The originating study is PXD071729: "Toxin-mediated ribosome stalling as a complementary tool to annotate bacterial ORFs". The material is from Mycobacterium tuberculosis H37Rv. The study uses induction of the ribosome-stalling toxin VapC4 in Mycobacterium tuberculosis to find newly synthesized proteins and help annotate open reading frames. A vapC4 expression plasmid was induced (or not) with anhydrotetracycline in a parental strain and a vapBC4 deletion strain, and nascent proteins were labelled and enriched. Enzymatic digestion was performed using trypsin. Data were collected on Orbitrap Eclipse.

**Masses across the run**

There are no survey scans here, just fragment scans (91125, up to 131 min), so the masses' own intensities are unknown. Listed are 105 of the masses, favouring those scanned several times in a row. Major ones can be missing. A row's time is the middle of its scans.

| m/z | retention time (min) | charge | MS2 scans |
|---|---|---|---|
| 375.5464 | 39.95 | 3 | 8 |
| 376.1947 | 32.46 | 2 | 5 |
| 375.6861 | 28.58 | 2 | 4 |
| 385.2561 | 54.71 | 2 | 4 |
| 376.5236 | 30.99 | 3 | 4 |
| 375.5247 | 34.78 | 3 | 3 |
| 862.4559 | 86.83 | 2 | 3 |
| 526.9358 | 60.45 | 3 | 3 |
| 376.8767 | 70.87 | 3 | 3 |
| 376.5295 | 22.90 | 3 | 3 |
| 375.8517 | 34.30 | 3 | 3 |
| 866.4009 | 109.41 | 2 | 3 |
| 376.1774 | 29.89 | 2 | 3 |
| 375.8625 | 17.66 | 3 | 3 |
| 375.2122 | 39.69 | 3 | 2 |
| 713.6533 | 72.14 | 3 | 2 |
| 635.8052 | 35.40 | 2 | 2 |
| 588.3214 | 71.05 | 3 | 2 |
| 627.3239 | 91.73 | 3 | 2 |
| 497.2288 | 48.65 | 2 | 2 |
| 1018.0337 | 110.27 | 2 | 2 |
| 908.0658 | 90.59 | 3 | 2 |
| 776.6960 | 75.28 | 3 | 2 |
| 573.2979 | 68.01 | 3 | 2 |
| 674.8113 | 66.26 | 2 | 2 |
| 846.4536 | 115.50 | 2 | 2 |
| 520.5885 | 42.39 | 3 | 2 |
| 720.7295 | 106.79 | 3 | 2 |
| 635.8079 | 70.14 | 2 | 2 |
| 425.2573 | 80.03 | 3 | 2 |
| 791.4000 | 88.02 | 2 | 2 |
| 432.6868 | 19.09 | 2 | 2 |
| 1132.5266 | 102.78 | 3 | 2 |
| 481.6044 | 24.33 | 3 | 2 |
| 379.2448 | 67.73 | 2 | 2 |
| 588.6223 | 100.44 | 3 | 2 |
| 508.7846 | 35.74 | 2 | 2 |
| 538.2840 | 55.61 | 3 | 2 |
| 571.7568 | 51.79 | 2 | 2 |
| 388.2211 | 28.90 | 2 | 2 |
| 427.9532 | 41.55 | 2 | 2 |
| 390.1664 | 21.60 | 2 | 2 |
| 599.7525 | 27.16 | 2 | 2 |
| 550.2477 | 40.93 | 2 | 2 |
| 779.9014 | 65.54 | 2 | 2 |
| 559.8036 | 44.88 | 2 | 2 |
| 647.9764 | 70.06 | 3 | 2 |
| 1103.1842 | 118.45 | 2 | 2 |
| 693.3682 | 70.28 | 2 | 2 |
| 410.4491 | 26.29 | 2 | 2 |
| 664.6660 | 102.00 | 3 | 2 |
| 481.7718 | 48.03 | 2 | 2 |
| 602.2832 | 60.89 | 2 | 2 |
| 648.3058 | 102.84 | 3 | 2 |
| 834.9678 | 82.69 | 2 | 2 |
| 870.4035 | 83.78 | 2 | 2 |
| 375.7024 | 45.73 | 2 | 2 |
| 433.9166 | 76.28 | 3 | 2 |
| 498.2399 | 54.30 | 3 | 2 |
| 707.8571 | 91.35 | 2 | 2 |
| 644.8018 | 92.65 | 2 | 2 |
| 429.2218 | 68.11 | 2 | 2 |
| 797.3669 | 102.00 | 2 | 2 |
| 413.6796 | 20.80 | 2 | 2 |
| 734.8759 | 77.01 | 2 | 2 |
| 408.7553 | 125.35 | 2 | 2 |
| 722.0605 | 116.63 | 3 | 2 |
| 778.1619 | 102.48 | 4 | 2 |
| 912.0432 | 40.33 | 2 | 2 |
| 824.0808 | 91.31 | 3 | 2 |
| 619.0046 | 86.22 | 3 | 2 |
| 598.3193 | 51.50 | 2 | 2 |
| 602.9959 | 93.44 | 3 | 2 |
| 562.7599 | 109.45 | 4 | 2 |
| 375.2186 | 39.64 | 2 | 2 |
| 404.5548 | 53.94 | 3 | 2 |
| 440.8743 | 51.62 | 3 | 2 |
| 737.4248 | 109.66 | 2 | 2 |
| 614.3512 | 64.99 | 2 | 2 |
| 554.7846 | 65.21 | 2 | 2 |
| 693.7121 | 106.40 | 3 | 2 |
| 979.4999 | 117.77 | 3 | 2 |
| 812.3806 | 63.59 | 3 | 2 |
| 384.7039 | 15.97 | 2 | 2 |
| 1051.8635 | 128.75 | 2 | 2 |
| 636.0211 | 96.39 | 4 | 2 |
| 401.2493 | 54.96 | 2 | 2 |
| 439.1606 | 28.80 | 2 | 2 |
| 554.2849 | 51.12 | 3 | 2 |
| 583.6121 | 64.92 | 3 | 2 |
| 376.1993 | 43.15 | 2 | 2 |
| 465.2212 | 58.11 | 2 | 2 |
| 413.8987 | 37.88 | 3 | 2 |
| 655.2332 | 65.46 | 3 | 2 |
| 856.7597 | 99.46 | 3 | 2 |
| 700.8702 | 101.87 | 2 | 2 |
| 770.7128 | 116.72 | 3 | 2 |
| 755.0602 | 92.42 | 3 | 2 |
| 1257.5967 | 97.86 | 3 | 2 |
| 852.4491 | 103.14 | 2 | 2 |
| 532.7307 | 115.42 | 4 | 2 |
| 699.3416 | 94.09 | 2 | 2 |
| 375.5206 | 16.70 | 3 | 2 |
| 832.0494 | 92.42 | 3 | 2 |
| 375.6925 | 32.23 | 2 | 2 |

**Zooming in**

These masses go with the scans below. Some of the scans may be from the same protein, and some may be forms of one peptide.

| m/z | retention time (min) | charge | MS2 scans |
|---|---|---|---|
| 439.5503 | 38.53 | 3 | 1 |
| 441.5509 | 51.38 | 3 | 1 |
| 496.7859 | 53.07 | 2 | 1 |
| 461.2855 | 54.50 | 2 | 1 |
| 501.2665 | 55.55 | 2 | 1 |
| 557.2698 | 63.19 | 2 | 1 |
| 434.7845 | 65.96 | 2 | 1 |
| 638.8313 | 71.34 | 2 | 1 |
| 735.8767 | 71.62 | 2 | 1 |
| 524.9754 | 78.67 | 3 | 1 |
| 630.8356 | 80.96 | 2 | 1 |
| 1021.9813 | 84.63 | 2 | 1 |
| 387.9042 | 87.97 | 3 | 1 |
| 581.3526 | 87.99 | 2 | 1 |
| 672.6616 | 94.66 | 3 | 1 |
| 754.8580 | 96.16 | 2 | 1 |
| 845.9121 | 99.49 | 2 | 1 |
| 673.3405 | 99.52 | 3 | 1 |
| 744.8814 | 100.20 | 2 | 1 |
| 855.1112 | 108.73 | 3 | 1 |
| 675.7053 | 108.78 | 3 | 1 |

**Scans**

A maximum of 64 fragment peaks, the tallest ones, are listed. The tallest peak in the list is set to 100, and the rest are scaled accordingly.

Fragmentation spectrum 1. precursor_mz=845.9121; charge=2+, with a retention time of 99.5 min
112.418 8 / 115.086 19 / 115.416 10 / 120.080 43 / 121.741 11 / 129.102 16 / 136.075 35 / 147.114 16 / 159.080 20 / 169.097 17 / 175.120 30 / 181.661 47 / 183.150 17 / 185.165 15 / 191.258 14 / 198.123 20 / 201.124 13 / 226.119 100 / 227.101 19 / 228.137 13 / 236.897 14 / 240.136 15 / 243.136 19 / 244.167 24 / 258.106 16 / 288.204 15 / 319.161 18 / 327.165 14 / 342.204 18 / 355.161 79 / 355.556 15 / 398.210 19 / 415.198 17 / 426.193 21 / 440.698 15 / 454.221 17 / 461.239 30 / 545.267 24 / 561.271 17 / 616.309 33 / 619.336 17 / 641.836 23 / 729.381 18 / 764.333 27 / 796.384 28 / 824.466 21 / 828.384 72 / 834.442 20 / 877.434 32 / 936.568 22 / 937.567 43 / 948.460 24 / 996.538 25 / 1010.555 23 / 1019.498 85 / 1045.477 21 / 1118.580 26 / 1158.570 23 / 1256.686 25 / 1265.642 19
Fragment matches: b2 = 226.119, y11 = 1019.498, b3 = 355.161, immonium F = 120.080, y9 = 877.434, y5 = 461.239, b8-H2O = 796.384, y8 = 764.333, y12 = 1118.580, y10 = 948.460, b4 = 426.193, a2 = 198.123, y13 = 1265.642, y3 = 319.161, int(DAA) = 258.106, y1-H2O = 129.102, y1 = 147.114, a3 = 327.165
Likeliest peptide: PQEAFVAALSTDAAGDK - 90%
From: Elongation factor 4 (lepA, P9WK97)

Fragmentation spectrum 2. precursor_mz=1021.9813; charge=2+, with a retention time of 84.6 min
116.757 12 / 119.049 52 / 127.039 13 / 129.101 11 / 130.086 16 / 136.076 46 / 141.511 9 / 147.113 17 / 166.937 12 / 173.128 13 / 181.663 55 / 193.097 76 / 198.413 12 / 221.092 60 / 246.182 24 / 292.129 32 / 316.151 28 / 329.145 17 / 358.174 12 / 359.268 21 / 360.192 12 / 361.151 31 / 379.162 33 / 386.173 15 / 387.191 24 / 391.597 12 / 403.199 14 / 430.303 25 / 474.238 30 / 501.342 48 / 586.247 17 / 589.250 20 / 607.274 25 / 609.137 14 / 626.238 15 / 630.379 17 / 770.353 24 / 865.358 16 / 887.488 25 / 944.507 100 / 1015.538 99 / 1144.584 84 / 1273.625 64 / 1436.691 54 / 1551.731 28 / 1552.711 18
Fragment matches: y9 = 944.507, y10 = 1015.538, y11 = 1144.584, a2 = 193.097, y12 = 1273.625, b2 = 221.092, y13 = 1436.691, y5 = 501.342, immonium Y = 136.076, b4 = 379.162, b3 = 292.129, b4-H2O = 361.151, b5-H2O = 474.238, int(SLD) = 316.151, y14 = 1551.731, y4 = 430.303, b6 = 607.274, y8 = 887.488, int(ASLD) = 387.191, y2 = 246.182, y3 = 359.268, int(QEA) = 329.145, y6 = 630.379, y1 = 147.113, y1-NH3 = 130.086, y1-H2O = 129.101
Likeliest peptide: GYASLDYEEAGEQEAALVK - 99%
From: Elongation factor 4 (lepA, P9WK97)

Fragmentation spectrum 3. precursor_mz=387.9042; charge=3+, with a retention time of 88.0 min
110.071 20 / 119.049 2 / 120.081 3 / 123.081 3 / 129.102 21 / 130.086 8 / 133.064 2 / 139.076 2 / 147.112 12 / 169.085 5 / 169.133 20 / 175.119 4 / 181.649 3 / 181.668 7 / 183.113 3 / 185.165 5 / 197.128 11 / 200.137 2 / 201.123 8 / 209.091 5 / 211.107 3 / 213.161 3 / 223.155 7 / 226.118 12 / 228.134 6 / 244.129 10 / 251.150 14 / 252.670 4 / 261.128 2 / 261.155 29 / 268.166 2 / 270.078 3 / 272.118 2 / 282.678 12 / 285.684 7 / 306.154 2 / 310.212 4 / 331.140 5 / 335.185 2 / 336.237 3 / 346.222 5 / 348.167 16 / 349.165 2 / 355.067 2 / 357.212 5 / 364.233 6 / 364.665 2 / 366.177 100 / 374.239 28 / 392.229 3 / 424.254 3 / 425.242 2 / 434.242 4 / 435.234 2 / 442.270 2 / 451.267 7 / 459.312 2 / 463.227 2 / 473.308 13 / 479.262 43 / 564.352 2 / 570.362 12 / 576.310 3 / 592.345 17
Fragment matches: b3 = 366.177, b4 = 479.262, y2 = 261.155, y3 = 374.239, y1-H2O = 129.102, immonium H = 110.071, int(PV-CO) = 169.133, b5 = 592.345, b3-H2O = 348.167, int(LH) = 251.150, y4 = 473.308, y1 = 147.112, y5 = 570.362, int(PV) = 197.128, y2-NH3 = 244.129, y1-NH3 = 130.086, a2 = 201.123, y5²⁺ = 285.684, a4 = 451.267, int(LH-CO) = 223.155, int(LHI) = 364.233, int(LN) = 228.134, y3-NH3 = 357.212, int(VL-CO) = 185.165, int(IPV) = 310.212, b2-H2O = 211.107, int(VL) = 213.161, int(PVLN) = 424.254, a5 = 564.352, b8-H2O²⁺ = 442.270
Likeliest peptide: DLHIIPVLNK - 99%
From: Elongation factor 4 (lepA, P9WK97)

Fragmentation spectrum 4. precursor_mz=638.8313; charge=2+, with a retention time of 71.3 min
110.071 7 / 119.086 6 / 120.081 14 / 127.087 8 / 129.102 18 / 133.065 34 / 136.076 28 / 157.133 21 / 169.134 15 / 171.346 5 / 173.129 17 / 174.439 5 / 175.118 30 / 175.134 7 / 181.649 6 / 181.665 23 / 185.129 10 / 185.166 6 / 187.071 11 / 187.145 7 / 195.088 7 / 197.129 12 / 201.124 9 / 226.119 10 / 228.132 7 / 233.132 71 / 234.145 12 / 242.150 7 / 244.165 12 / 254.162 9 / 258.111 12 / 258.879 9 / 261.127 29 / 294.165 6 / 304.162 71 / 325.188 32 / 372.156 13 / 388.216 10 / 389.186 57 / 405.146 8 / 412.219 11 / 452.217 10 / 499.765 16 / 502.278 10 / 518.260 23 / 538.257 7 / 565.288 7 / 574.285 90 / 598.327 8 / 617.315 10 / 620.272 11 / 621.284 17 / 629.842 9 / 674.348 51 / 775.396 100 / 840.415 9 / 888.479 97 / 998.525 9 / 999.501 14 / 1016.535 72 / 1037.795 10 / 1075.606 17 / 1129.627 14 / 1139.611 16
Fragment matches: y7 = 775.396, y8 = 888.479, y9 = 1016.535, a2 = 233.132, y2 = 304.162, b3 = 389.186, y6 = 674.348, b3-CH4SO = 325.188, y1 = 175.118, b2 = 261.127, y4 = 518.260, y9-H2O²⁺ = 499.765, y9-NH3 = 999.501, y10 = 1129.627, b3-NH3 = 372.156, b2-CH4SO = 197.129, b4 = 502.278, y9-H2O = 998.525, int(LQ) = 242.150
Likeliest peptide: M(ox)LQLTGVVDER - 99%
From: Elongation factor 4 (lepA, P9WK97)

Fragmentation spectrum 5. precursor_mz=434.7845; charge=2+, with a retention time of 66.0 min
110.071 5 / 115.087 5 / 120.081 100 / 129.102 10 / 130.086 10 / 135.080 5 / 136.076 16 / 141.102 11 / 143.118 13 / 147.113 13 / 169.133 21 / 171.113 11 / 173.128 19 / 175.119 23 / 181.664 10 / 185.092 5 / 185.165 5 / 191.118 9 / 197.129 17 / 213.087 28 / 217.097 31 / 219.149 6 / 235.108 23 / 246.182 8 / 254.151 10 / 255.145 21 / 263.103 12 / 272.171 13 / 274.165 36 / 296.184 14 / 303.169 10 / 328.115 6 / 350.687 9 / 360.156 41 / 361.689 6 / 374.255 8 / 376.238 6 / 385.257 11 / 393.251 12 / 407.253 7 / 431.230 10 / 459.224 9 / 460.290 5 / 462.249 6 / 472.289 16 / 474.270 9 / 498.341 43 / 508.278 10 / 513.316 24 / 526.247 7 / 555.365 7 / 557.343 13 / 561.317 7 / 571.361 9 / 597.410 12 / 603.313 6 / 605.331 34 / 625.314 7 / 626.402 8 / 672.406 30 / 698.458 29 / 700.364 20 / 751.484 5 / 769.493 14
Fragment matches: y4 = 498.341, y1 = 175.119, y2-NH3 = 255.145, y2 = 272.171, y3 = 385.257
Likeliest peptide: LKELIPR - 50%
From: Elongation factor 4 (lepA, P9WK97), if the peptide is right
Probably co-isolated: FDPDFVK (2+), giving y1 = 147.113, y2 = 246.182, b2 = 263.103, b3 = 360.156, y3 = 393.251, y4 = 508.278, y5 = 605.331

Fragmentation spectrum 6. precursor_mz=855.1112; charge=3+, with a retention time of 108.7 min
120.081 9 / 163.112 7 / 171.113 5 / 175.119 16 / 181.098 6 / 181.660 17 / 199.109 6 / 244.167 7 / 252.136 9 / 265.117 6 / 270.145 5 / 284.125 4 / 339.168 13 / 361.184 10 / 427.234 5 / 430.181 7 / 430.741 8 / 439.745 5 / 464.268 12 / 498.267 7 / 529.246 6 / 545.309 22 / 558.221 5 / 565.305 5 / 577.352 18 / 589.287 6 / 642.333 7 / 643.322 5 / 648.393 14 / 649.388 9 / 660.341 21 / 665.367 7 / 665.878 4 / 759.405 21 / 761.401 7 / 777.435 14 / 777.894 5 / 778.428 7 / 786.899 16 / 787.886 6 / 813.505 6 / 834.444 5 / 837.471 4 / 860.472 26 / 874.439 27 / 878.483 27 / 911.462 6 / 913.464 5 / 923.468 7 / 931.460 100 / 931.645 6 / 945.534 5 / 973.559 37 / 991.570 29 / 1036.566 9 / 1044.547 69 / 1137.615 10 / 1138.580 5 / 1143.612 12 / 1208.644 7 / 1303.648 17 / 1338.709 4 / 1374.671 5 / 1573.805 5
Fragment matches: y9 = 931.460, y10 = 1044.547, b10-H2O = 973.559, b10 = 991.570, y8 = 874.439, b9 = 878.483, b9-H2O = 860.472, y5 = 545.309, y6 = 660.341, y7 = 759.405, b6 = 577.352, y12 = 1303.648, y1 = 175.119, y15²⁺ = 786.899, b8 = 777.435, b7 = 648.393, b5 = 464.268, y11 = 1143.612, y3 = 361.184, b23²⁺ = 1137.615, b9-H2O²⁺ = 430.741, int(PTAC(cam)) = 430.181, y6-H2O = 642.333, y3²⁺ = 181.098, int(PT) = 199.109, y13 = 1374.671, y15-H2O²⁺ = 777.894, y12-H2O²⁺ = 643.322, int(LG) = 171.113, y16-H2O²⁺ = 834.444, y9-H2O = 913.464, b9²⁺ = 439.745
Likeliest peptide: AHAIALAETLPTAC(cam)VLGDVDALADR - 99%
From: Conserved alanine and arginine rich protein (Rv2731, I6XF60)

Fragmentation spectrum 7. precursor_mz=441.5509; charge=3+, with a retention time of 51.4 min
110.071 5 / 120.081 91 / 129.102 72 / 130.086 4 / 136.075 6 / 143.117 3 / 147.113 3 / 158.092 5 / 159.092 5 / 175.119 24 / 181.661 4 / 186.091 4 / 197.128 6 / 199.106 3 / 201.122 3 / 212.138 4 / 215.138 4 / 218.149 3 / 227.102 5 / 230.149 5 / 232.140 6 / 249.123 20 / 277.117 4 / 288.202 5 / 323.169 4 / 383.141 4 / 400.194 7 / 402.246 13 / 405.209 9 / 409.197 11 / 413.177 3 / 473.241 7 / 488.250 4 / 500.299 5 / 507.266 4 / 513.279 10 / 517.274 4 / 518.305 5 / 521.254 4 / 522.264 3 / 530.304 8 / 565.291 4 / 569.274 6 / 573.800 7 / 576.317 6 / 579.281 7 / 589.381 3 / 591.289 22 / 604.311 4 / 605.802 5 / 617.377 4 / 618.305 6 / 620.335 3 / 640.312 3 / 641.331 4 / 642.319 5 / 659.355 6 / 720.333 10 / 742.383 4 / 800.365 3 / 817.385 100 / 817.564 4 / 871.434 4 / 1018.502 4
Fragment matches: y6 = 817.385, immonium F = 120.081, y1 = 175.119, y4 = 591.289, a2 = 249.123, y6²⁺ = 409.197, y5 = 720.333, y3 = 405.209, y7²⁺ = 473.241, y6-H2O²⁺ = 400.194, y9-H2O²⁺ = 579.281, int(TK) = 230.149, int(PE) = 227.102, y1-NH3 = 158.092, immonium W = 159.092, b2 = 277.117, int(TK-H2O) = 212.138, b4-H2O = 488.250, int(PE-CO) = 199.106, y6-NH3 = 800.365
Likeliest peptide: FETKPEWTER - 99%
From: Conserved protein (Rv1117, O06569)
Probably co-isolated: RFLTVSPSSEAK (3+), giving y1 = 147.113, y2 = 218.149, b4 = 518.305, y5 = 521.254, b5 = 617.377, y6 = 618.305

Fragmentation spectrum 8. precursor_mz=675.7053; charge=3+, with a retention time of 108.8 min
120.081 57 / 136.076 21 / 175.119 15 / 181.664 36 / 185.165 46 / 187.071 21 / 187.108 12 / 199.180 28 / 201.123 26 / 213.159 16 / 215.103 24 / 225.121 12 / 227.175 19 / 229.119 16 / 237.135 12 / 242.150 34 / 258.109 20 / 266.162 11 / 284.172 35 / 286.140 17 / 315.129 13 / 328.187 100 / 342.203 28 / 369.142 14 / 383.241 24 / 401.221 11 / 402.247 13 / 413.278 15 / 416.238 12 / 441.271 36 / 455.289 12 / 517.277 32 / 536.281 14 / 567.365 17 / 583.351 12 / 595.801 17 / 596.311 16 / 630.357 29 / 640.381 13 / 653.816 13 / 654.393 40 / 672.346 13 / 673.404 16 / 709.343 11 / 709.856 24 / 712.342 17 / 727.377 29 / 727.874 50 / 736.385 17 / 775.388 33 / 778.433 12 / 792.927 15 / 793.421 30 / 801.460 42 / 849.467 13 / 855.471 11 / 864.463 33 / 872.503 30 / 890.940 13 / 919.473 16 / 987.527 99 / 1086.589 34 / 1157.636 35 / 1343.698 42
Fragment matches: b3 = 328.187, y9 = 987.527, immonium F = 120.081, y14-NH3²⁺ = 727.874, int(IV-CO) = 185.165, y7 = 801.460, y13 = 1343.698, y6 = 654.393, b4 = 441.271, y11 = 1157.636, y2 = 284.172, y10 = 1086.589, int(LQ) = 242.150, y8 = 872.503, y14-H2O²⁺ = 727.377, int(DIL) = 342.203, int(IL-CO) = 199.180, int(DI-CO) = 201.123, y3 = 383.241, b2 = 215.103, int(GE) = 187.071, int(GEA) = 258.109, int(IL) = 227.175, y14²⁺ = 736.385, y5 = 567.365, int(AVD) = 286.140, int(DI) = 229.119, int(IV) = 213.159, y15²⁺ = 792.927, a4 = 413.278, y13²⁺ = 672.346, y16²⁺ = 849.467, int(QGE) = 315.129, int(DILL) = 455.289, a2 = 187.108, int(VH) = 237.135, y2-H2O = 266.162, y8-NH3 = 855.471
Likeliest peptide: VDILLQGEAVDAFSAIVHK - 99%
From: Elongation factor 4 (lepA, P9WK97)

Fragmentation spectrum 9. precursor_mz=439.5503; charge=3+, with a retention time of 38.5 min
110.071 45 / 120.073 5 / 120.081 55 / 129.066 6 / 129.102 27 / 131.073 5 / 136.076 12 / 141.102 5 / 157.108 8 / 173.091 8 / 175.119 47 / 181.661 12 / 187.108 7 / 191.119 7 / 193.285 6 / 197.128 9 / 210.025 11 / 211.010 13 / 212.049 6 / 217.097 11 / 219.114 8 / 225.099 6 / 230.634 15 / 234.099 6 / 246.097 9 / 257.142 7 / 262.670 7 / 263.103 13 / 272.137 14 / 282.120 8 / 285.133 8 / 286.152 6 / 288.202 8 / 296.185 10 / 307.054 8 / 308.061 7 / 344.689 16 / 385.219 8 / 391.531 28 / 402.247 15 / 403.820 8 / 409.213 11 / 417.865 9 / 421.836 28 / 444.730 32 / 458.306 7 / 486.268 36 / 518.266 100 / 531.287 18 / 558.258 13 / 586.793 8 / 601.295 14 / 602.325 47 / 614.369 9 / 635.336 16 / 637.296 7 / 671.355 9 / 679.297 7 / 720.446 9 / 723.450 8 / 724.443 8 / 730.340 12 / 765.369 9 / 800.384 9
Fragment matches: y8²⁺ = 518.266, immonium F = 120.081, y1 = 175.119, immonium H = 110.071, y7²⁺ = 444.730, y9³⁺ = 391.531, y5²⁺ = 344.689, y3²⁺ = 230.634, y4-NH3 = 558.258, y6²⁺ = 409.213, y6-NH3 = 800.384, y5-NH3 = 671.355, int(LDR) = 385.219, b3 = 282.120, y9²⁺ = 586.793, y1-H2O = 157.108, y2-H2O = 286.152
Likeliest peptide: GSHFAELDRER - 99%
From: Conserved alanine and arginine rich protein (Rv2731, I6XF60)

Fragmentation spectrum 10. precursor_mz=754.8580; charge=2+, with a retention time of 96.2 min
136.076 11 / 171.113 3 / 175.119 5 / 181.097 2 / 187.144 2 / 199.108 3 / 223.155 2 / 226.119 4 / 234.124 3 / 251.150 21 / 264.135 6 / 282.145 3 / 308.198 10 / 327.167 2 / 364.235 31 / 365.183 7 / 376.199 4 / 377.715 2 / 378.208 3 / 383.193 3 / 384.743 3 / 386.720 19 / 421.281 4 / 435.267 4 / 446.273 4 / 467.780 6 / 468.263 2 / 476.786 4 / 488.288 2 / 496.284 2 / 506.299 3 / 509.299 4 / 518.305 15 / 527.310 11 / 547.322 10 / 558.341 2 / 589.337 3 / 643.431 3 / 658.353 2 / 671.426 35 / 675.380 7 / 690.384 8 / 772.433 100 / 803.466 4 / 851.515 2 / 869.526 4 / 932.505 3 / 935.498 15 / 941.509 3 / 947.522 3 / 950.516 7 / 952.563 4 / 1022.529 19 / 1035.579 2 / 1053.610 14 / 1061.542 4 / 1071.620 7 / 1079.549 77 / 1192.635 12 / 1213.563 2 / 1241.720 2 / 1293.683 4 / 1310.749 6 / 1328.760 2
Fragment matches: immonium Y = 136.076, y1 = 175.119
Likeliest peptide: AM(ox)IFDSVYDIYR - 60%
From: Elongation factor 4 (lepA, P9WK97), if the peptide is right
Probably co-isolated: LHLPPLPTTTIGSYPQTSAIR (3+), giving b2 = 251.150, b3 = 364.235, y4 = 446.273, y5 = 547.322, b5 = 558.341, b6 = 671.426, y6 = 675.380, y7 = 772.433, b8 = 869.526, y8 = 935.498, y9 = 1022.529, b10 = 1071.620, y10 = 1079.549, y11 = 1192.635, b12 = 1241.720, y12 = 1293.683, b13 = 1328.760

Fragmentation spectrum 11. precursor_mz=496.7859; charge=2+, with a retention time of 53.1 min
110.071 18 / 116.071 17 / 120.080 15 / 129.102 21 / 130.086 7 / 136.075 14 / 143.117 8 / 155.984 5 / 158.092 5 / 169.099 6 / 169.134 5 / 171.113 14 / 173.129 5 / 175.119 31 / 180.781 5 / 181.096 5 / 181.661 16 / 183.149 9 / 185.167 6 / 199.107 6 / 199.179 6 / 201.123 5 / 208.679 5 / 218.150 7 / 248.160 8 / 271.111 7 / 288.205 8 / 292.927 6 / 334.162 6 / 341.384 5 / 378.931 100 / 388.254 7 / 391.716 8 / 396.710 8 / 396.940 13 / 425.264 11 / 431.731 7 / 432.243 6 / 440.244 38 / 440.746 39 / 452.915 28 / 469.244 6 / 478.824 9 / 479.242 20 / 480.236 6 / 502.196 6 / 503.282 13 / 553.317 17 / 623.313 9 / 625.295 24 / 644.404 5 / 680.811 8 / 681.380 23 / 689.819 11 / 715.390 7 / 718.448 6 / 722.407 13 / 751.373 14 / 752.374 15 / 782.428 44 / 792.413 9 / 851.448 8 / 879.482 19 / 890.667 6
Fragment matches: b4 = 440.244, y1 = 175.119, b6 = 681.380, y7 = 879.482, immonium H = 110.071, y4 = 553.317, y7-NH3²⁺ = 431.731, y1-NH3 = 158.092
Likeliest peptide: IQTPIQHR - 90%
From: Uncharacterized protein (ERS007703_05032, A0A0U0T5E8)

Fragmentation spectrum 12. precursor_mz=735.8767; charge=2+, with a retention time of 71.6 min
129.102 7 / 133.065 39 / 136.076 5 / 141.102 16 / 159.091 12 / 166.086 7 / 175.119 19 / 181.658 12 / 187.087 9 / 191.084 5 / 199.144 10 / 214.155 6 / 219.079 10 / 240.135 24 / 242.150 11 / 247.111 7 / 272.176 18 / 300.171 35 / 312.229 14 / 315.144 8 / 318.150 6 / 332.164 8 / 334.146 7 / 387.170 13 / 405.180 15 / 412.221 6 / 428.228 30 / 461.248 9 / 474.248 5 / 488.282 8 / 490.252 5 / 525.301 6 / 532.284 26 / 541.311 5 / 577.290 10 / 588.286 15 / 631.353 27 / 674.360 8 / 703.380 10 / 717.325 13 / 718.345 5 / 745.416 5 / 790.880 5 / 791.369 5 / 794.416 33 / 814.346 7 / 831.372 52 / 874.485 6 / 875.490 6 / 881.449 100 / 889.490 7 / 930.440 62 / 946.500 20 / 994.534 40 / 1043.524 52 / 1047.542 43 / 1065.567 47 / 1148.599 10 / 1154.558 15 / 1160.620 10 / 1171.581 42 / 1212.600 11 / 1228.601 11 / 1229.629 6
Fragment matches: y8 = 930.440, y9 = 1043.524, y7 = 831.372, y10 = 1171.581, b2 = 300.171, b3 = 428.228, y1 = 175.119, a2 = 272.176, y10-NH3 = 1154.558, y5 = 588.286, y6 = 717.325, immonium W = 159.091, y10-H2O²⁺ = 577.290, y7-NH3 = 814.346, y4 = 474.248, b4 = 541.311
Likeliest peptide: LWQIVNENNANR - 99%
From: F420H(2)-dependent quinone reductase Rv1261c (Rv1261c, P9WP13)
Probably co-isolated: ASVM(ox)ALSYVAQSAR (2+), giving b4 = 405.180, y4 = 461.248, y5 = 532.284, y6 = 631.353, y7 = 794.416, y8 = 881.449, y9 = 994.534, y10 = 1065.567, y11 = 1212.600

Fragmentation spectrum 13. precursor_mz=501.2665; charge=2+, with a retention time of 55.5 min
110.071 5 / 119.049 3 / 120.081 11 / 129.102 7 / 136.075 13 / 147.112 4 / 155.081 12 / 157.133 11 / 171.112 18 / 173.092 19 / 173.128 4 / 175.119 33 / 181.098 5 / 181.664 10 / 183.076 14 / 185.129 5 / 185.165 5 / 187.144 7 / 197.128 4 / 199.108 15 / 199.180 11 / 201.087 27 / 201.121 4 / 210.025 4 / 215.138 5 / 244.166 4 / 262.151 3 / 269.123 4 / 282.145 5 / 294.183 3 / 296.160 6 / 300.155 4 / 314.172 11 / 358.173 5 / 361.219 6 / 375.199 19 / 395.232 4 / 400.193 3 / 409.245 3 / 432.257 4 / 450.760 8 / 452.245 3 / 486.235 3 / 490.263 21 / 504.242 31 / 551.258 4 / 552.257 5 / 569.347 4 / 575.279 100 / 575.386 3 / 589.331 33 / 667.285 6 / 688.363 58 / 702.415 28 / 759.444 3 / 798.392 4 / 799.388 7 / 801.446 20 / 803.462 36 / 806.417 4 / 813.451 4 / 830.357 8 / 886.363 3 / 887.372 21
Fragment matches: y5 = 575.279, y6 = 688.363, y1 = 175.119, y4 = 504.242, b2 = 201.087, y7 = 801.446, y3 = 375.199, a2 = 173.092, b2-H2O = 183.076, int(AL-CO) = 157.133, b3 = 314.172, b3-H2O = 296.160, int(AL) = 185.129, y3-NH3 = 358.173, b4-H2O = 409.245, y4-H2O = 486.235
Likeliest peptide: EALLAEAER - 99%
From: Conserved alanine and arginine rich protein (Rv2731, I6XF60)

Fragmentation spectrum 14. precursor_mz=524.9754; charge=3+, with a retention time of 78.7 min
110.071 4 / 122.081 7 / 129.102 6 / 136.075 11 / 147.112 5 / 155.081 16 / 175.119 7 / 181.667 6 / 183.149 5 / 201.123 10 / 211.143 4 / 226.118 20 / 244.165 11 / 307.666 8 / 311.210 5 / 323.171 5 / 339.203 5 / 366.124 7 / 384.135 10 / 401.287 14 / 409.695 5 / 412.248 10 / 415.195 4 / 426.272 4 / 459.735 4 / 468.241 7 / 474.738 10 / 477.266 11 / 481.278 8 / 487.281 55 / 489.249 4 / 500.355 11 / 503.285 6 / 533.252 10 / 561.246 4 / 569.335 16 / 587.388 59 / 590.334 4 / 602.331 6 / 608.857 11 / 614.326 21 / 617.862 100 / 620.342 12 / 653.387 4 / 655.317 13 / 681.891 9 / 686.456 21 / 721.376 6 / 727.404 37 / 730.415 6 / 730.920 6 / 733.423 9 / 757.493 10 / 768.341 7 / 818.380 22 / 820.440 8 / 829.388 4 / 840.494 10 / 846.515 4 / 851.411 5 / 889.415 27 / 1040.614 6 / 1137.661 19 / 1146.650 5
Fragment matches: y12²⁺ = 617.862, y15³⁺ = 487.281, y7 = 727.404, y6 = 614.326, int(PGA) = 226.118, y11 = 1137.661, y11²⁺ = 569.335, int(PG) = 155.081, b7 = 620.342, y12-H2O²⁺ = 608.857, y5 = 477.266, y2-NH3 = 201.123, y8 = 840.494, b8 = 733.423, y14²⁺ = 681.891, y6²⁺ = 307.666, b7-H2O = 602.331, y15²⁺+i = 730.920, y15²⁺ = 730.415, y1-H2O = 129.102, y10 = 1040.614, a2 = 183.149, y1 = 147.112, int(PGAP) = 323.171, b4 = 339.203, a4 = 311.210, immonium H = 110.071, y13²⁺ = 653.387, b2 = 211.143, b9 = 846.515
Likeliest peptide: IPGAPPSLLLHTTGAK - 99%
From: F420H(2)-dependent quinone reductase Rv1261c (Rv1261c, P9WP13)

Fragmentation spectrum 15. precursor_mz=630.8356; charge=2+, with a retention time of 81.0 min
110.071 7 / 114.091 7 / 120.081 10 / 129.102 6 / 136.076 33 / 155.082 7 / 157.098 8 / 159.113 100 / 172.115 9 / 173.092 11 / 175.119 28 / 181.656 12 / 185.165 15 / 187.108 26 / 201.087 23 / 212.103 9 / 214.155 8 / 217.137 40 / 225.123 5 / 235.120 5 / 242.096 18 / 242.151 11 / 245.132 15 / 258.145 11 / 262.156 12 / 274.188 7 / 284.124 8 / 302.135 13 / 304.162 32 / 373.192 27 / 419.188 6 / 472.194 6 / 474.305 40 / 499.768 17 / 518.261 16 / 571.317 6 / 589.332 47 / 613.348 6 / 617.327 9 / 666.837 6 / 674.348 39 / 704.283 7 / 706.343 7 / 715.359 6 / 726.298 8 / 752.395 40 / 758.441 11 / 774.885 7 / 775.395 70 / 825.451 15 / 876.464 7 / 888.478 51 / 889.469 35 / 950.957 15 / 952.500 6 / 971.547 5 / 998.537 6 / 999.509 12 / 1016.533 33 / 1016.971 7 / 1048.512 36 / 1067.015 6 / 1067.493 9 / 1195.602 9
Relative to scan 4, this peptide measures about 15.99 Da lighter. The peaks in common include that scan's y1, y2, y4, y6, y7, y8 and y9. Moved by the same mass: scan 4's b2 to 245.132, b3 to 373.192.
Fragment matches: y7 = 775.395, y8 = 888.478, a2 = 217.137, y6 = 674.348, y9 = 1016.533, y2 = 304.162, y1 = 175.119, b3 = 373.192, y9-H2O²⁺ = 499.768, y4 = 518.261, b2 = 245.132, b8-NH3 = 825.451, y9-NH3 = 999.509, y5 = 617.327, y9-H2O = 998.537, y3 = 419.188
Likeliest peptide: MLQLTGVVDER - 99%
From: Elongation factor 4 (lepA, P9WK97)
Probably co-isolated: SVAETMGNYHPHGDASIYDSLVR (4+), giving b2 = 187.108, b3 = 258.145, y2 = 274.188, y4 = 474.305, y5 = 589.332, y6 = 752.395, y11 = 1195.602

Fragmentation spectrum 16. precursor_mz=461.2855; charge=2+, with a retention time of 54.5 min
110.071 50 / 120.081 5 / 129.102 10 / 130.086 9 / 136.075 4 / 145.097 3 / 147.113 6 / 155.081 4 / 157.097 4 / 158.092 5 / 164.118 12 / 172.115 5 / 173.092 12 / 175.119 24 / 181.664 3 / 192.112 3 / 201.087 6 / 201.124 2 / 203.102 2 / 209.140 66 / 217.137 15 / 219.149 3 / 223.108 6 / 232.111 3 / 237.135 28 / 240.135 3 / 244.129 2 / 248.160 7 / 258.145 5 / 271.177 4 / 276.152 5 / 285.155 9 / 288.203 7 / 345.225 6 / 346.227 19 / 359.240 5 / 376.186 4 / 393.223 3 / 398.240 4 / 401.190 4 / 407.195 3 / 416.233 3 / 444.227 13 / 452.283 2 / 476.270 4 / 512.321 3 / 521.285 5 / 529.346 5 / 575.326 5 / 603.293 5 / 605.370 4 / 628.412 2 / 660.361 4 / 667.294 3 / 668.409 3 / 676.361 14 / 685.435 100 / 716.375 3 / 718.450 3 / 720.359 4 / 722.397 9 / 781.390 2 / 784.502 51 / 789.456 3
Fragment matches: y6 = 685.435, a2 = 209.140, y7 = 784.502, immonium H = 110.071, b2 = 237.135, y1 = 175.119, int(VG-CO) = 129.102, int(GVQ) = 285.155, y2 = 288.203, y4 = 529.346, b5 = 521.285, y1-NH3 = 158.092, int(GVQL) = 398.240, int(VG) = 157.097, y2-NH3 = 271.177, y6-NH3 = 668.409, y4-NH3 = 512.321, b4 = 393.223, y5 = 628.412, precursor-H2O²⁺ = 452.283
Likeliest peptide: HVGVQLLR - 99%
From: F420H(2)-dependent quinone reductase Rv1261c (Rv1261c, P9WP13)

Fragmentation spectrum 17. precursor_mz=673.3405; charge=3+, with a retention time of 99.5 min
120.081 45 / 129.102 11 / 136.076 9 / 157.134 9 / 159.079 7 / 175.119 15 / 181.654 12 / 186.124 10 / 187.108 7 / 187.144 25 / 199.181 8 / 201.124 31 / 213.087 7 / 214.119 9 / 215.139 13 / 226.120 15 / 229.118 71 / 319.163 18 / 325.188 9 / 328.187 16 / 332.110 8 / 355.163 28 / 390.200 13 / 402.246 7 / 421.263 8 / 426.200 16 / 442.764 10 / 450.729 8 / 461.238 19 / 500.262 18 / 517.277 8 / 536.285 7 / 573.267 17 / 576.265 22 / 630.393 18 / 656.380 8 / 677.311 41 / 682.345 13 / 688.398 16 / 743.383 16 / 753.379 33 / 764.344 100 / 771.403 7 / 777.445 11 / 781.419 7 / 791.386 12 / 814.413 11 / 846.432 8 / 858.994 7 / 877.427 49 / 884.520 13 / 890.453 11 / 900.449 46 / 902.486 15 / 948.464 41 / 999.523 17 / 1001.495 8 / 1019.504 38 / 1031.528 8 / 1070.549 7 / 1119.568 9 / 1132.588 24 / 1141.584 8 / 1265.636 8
Relative to scan 1, this peptide measures about 327.19 Da heavier. Shared peaks include that scan's y3, y5, y8, y9, y10, y11 and y13. Moved by the same mass: that scan's b3 to 682.345 (b6 here), b4 to 753.379 (b7 here).
Fragment matches: y8 = 764.344, b2 = 229.118, y9 = 877.427, b8 = 900.449, immonium F = 120.081, y7 = 677.311, y10 = 948.464, y11 = 1019.504, b7 = 753.379, a2 = 201.124, int(PQE) = 355.163, y6 = 576.265, y5 = 461.238, y3 = 319.163, b9 = 999.523, int(PQEAF) = 573.267, int(PQEA) = 426.200, b3 = 328.187, int(PQ) = 226.120, b6 = 682.345, y4 = 390.200, y1-H2O = 129.102, int(VPQ) = 325.188, b11 = 1141.584, y13 = 1265.636, y11-H2O = 1001.495, b10 = 1070.549
Likeliest peptide: VEVPQEAFVAALSTDAAGDK - 99%
From: Elongation factor 4 (lepA, P9WK97)

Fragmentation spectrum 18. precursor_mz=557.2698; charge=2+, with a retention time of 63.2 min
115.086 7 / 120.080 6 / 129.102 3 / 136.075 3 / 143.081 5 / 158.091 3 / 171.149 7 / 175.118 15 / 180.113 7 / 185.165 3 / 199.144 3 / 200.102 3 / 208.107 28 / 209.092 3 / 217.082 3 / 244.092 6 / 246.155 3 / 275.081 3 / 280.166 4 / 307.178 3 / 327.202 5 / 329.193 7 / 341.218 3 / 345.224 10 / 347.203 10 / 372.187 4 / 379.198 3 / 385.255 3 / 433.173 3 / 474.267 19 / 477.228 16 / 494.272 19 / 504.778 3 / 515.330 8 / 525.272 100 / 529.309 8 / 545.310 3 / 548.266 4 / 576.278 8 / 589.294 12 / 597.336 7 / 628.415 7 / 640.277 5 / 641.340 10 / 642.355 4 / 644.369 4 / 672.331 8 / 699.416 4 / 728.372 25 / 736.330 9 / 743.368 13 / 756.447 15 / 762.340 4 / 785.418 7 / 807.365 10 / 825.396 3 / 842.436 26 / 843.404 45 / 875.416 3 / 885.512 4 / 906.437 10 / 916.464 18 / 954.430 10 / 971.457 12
Fragment matches: y7 = 843.404, y6 = 728.372, y4 = 494.272, y8-H2O²⁺ = 477.228, y1 = 175.118, y8 = 971.457, y3 = 347.203, y5 = 641.340, y8-NH3 = 954.430, a2 = 115.086, y3-H2O = 329.193, immonium F = 120.080, b2 = 143.081, precursor-H2O²⁺ = 548.266, y2 = 246.155, y7-H2O = 825.396, y1-NH3 = 158.091
Likeliest peptide: AAQDSFFTAR - 99%
From: Conserved alanine and arginine rich protein (Rv2731, I6XF60)

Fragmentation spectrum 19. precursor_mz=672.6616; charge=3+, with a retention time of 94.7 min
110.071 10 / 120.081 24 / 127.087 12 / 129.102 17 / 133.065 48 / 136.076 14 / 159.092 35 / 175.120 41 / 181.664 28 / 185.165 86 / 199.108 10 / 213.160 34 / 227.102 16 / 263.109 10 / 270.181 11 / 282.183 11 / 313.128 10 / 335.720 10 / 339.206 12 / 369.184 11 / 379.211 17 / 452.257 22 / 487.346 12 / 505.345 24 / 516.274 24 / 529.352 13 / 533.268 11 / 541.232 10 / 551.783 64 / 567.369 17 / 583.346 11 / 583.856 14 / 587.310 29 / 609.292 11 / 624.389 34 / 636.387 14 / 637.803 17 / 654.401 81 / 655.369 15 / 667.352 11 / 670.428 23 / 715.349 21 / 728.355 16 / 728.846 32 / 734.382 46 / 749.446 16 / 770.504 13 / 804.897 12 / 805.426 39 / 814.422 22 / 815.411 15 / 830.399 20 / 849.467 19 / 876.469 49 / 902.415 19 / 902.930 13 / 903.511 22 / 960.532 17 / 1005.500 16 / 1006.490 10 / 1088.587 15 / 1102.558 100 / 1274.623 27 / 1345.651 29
Fragment matches: y10 = 1102.558, a2 = 185.165, y10²⁺ = 551.783, y8 = 876.469, y6 = 734.382, y1 = 175.120, y7 = 805.426, immonium W = 159.092, b2 = 213.160, y14-NH3²⁺ = 728.846, y13 = 1345.651, y5 = 587.310, y12 = 1274.623, y4 = 516.274, immonium F = 120.081, y15²⁺ = 830.399, y17²⁺ = 902.415, y12²⁺ = 637.803, y3 = 379.211, y14-H2O²⁺ = 728.355, int(PE) = 227.102, y9 = 1005.500, b4-H2O = 339.206, y11²⁺ = 609.292, b3 = 270.181, immonium H = 110.071, int(PE-CO) = 199.108
Likeliest peptide: IVGSWQAGDPEAAFAHFGR - 99%
From: Conserved alanine and arginine rich protein (Rv2731, I6XF60)

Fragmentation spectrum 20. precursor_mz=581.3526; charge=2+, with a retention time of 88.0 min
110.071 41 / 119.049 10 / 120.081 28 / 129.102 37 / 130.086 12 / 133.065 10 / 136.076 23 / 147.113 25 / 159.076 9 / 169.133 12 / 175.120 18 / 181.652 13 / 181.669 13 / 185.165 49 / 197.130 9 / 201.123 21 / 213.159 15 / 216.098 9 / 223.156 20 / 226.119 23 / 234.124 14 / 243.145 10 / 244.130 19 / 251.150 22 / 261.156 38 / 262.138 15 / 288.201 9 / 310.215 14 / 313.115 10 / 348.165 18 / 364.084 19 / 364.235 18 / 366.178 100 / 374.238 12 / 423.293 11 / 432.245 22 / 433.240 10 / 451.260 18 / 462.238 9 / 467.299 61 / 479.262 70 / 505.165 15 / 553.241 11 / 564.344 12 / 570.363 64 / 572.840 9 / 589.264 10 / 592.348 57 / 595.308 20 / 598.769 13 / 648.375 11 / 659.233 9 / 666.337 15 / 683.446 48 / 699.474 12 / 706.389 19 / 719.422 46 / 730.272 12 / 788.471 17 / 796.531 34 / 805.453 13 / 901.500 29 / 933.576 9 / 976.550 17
Same neutral mass as scan 3, in a different charge state and at about the same time. Shared peaks include scan 3's b3, b4, b5, y1, y2, y3 and y5.
Fragment matches: b3 = 366.178, b4 = 479.262, y5 = 570.363, y8²⁺ = 467.299, b5 = 592.348, int(VL-CO) = 185.165, y6 = 683.446, immonium H = 110.071, y2 = 261.156, y1-H2O = 129.102, y7 = 796.531, y1 = 147.113, int(LH) = 251.150, a2 = 201.123, int(LH-CO) = 223.156, y2-NH3 = 244.130, b3-H2O = 348.165, int(LHI) = 364.235, b7 = 788.471, int(VL) = 213.159, int(IPV) = 310.215, int(PV-CO) = 169.133, y1-NH3 = 130.086, y3 = 374.238, y2-H2O = 243.145, precursor-NH3²⁺ = 572.840, int(PV) = 197.130
Likeliest peptide: DLHIIPVLNK - 99%
From: Elongation factor 4 (lepA, P9WK97)

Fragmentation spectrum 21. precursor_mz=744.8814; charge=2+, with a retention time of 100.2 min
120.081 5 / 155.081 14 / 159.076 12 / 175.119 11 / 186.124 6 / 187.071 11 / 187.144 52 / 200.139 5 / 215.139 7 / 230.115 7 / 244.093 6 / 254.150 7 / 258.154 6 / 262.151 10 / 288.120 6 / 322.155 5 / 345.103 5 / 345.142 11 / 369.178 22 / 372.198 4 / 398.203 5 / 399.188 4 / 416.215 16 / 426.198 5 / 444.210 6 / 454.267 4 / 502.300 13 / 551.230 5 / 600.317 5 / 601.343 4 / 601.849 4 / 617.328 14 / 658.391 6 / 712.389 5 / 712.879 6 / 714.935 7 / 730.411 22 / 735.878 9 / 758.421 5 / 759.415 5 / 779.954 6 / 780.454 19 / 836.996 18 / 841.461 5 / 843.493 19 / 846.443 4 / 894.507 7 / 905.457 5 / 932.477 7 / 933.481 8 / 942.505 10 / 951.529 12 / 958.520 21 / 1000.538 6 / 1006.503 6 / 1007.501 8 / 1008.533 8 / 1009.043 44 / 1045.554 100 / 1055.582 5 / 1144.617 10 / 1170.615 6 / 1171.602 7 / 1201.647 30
Fragment matches: y9 = 1045.554, y11 = 1201.647, y6 = 730.411, y8 = 958.520, y7 = 843.493, a5 = 416.215, y5 = 617.328, y4 = 502.300, b2 = 159.076, b4 = 345.142, y1 = 175.119, int(GE) = 187.071, y10 = 1144.617, precursor-H2O²⁺ = 735.878, int(GEG) = 244.093, b5 = 444.210, b3 = 288.120, b5-H2O = 426.198
Likeliest peptide: TGEGVSDLLDEVVR - 99%
From: Elongation factor 4 (lepA, P9WK97)

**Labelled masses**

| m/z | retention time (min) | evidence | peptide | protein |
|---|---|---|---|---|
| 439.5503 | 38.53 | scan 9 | GSHFAELDRER | Conserved alanine and arginine rich protein (I6XF60) |
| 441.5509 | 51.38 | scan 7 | FETKPEWTER | Conserved protein (O06569) |
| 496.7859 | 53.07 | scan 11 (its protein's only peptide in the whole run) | IQTPIQHR | Uncharacterized protein (A0A0U0T5E8) (rests on one peptide) |
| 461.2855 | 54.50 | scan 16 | HVGVQLLR | Rv1261c |
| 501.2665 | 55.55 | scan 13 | EALLAEAER | Conserved alanine and arginine rich protein (I6XF60) |
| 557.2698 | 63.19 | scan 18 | AAQDSFFTAR | Conserved alanine and arginine rich protein (I6XF60) |
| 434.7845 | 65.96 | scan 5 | LKELIPR (uncertain) | lepA, if the peptide is right |
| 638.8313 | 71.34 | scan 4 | M(ox)LQLTGVVDER | lepA |
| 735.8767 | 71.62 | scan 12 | LWQIVNENNANR | Rv1261c |
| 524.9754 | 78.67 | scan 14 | IPGAPPSLLLHTTGAK | Rv1261c |
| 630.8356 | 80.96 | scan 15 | MLQLTGVVDER | lepA |
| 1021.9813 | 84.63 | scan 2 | GYASLDYEEAGEQEAALVK | lepA |
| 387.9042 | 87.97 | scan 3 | DLHIIPVLNK | lepA |
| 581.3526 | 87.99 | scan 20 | DLHIIPVLNK | lepA |
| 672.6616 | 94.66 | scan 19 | IVGSWQAGDPEAAFAHFGR | Conserved alanine and arginine rich protein (I6XF60) |
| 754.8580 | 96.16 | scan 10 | AM(ox)IFDSVYDIYR (uncertain) | lepA, if the peptide is right |
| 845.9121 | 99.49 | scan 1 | PQEAFVAALSTDAAGDK | lepA |
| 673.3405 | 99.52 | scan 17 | VEVPQEAFVAALSTDAAGDK | lepA |
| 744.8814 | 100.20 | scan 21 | TGEGVSDLLDEVVR | lepA |
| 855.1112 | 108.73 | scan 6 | AHAIALAETLPTAC(cam)VLGDVDALADR | Conserved alanine and arginine rich protein (I6XF60) |
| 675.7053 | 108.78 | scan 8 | VDILLQGEAVDAFSAIVHK | lepA |

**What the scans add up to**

- Scans 1, 2, 3, 4, 8, 15, 17, 20 and 21: 7 peptides of Elongation factor 4 (lepA, P9WK97). These scans cover residues 72-82, 170-179, 212-225, 514-551 and 631-650 of its 653 residues. Scans 5 and 10 may belong here too.
- Scans 6, 9, 13, 18 and 19: 5 peptides of Conserved alanine and arginine rich protein (Rv2731, I6XF60). These scans cover residues 73-91, 119-143, 234-244, 301-310 and 329-337 of its 450 residues.
- Scans 12, 14 and 16: 3 peptides of F420H(2)-dependent quinone reductase Rv1261c (Rv1261c, P9WP13). These scans cover residues 10-17, 34-49 and 118-129 of its 149 residues.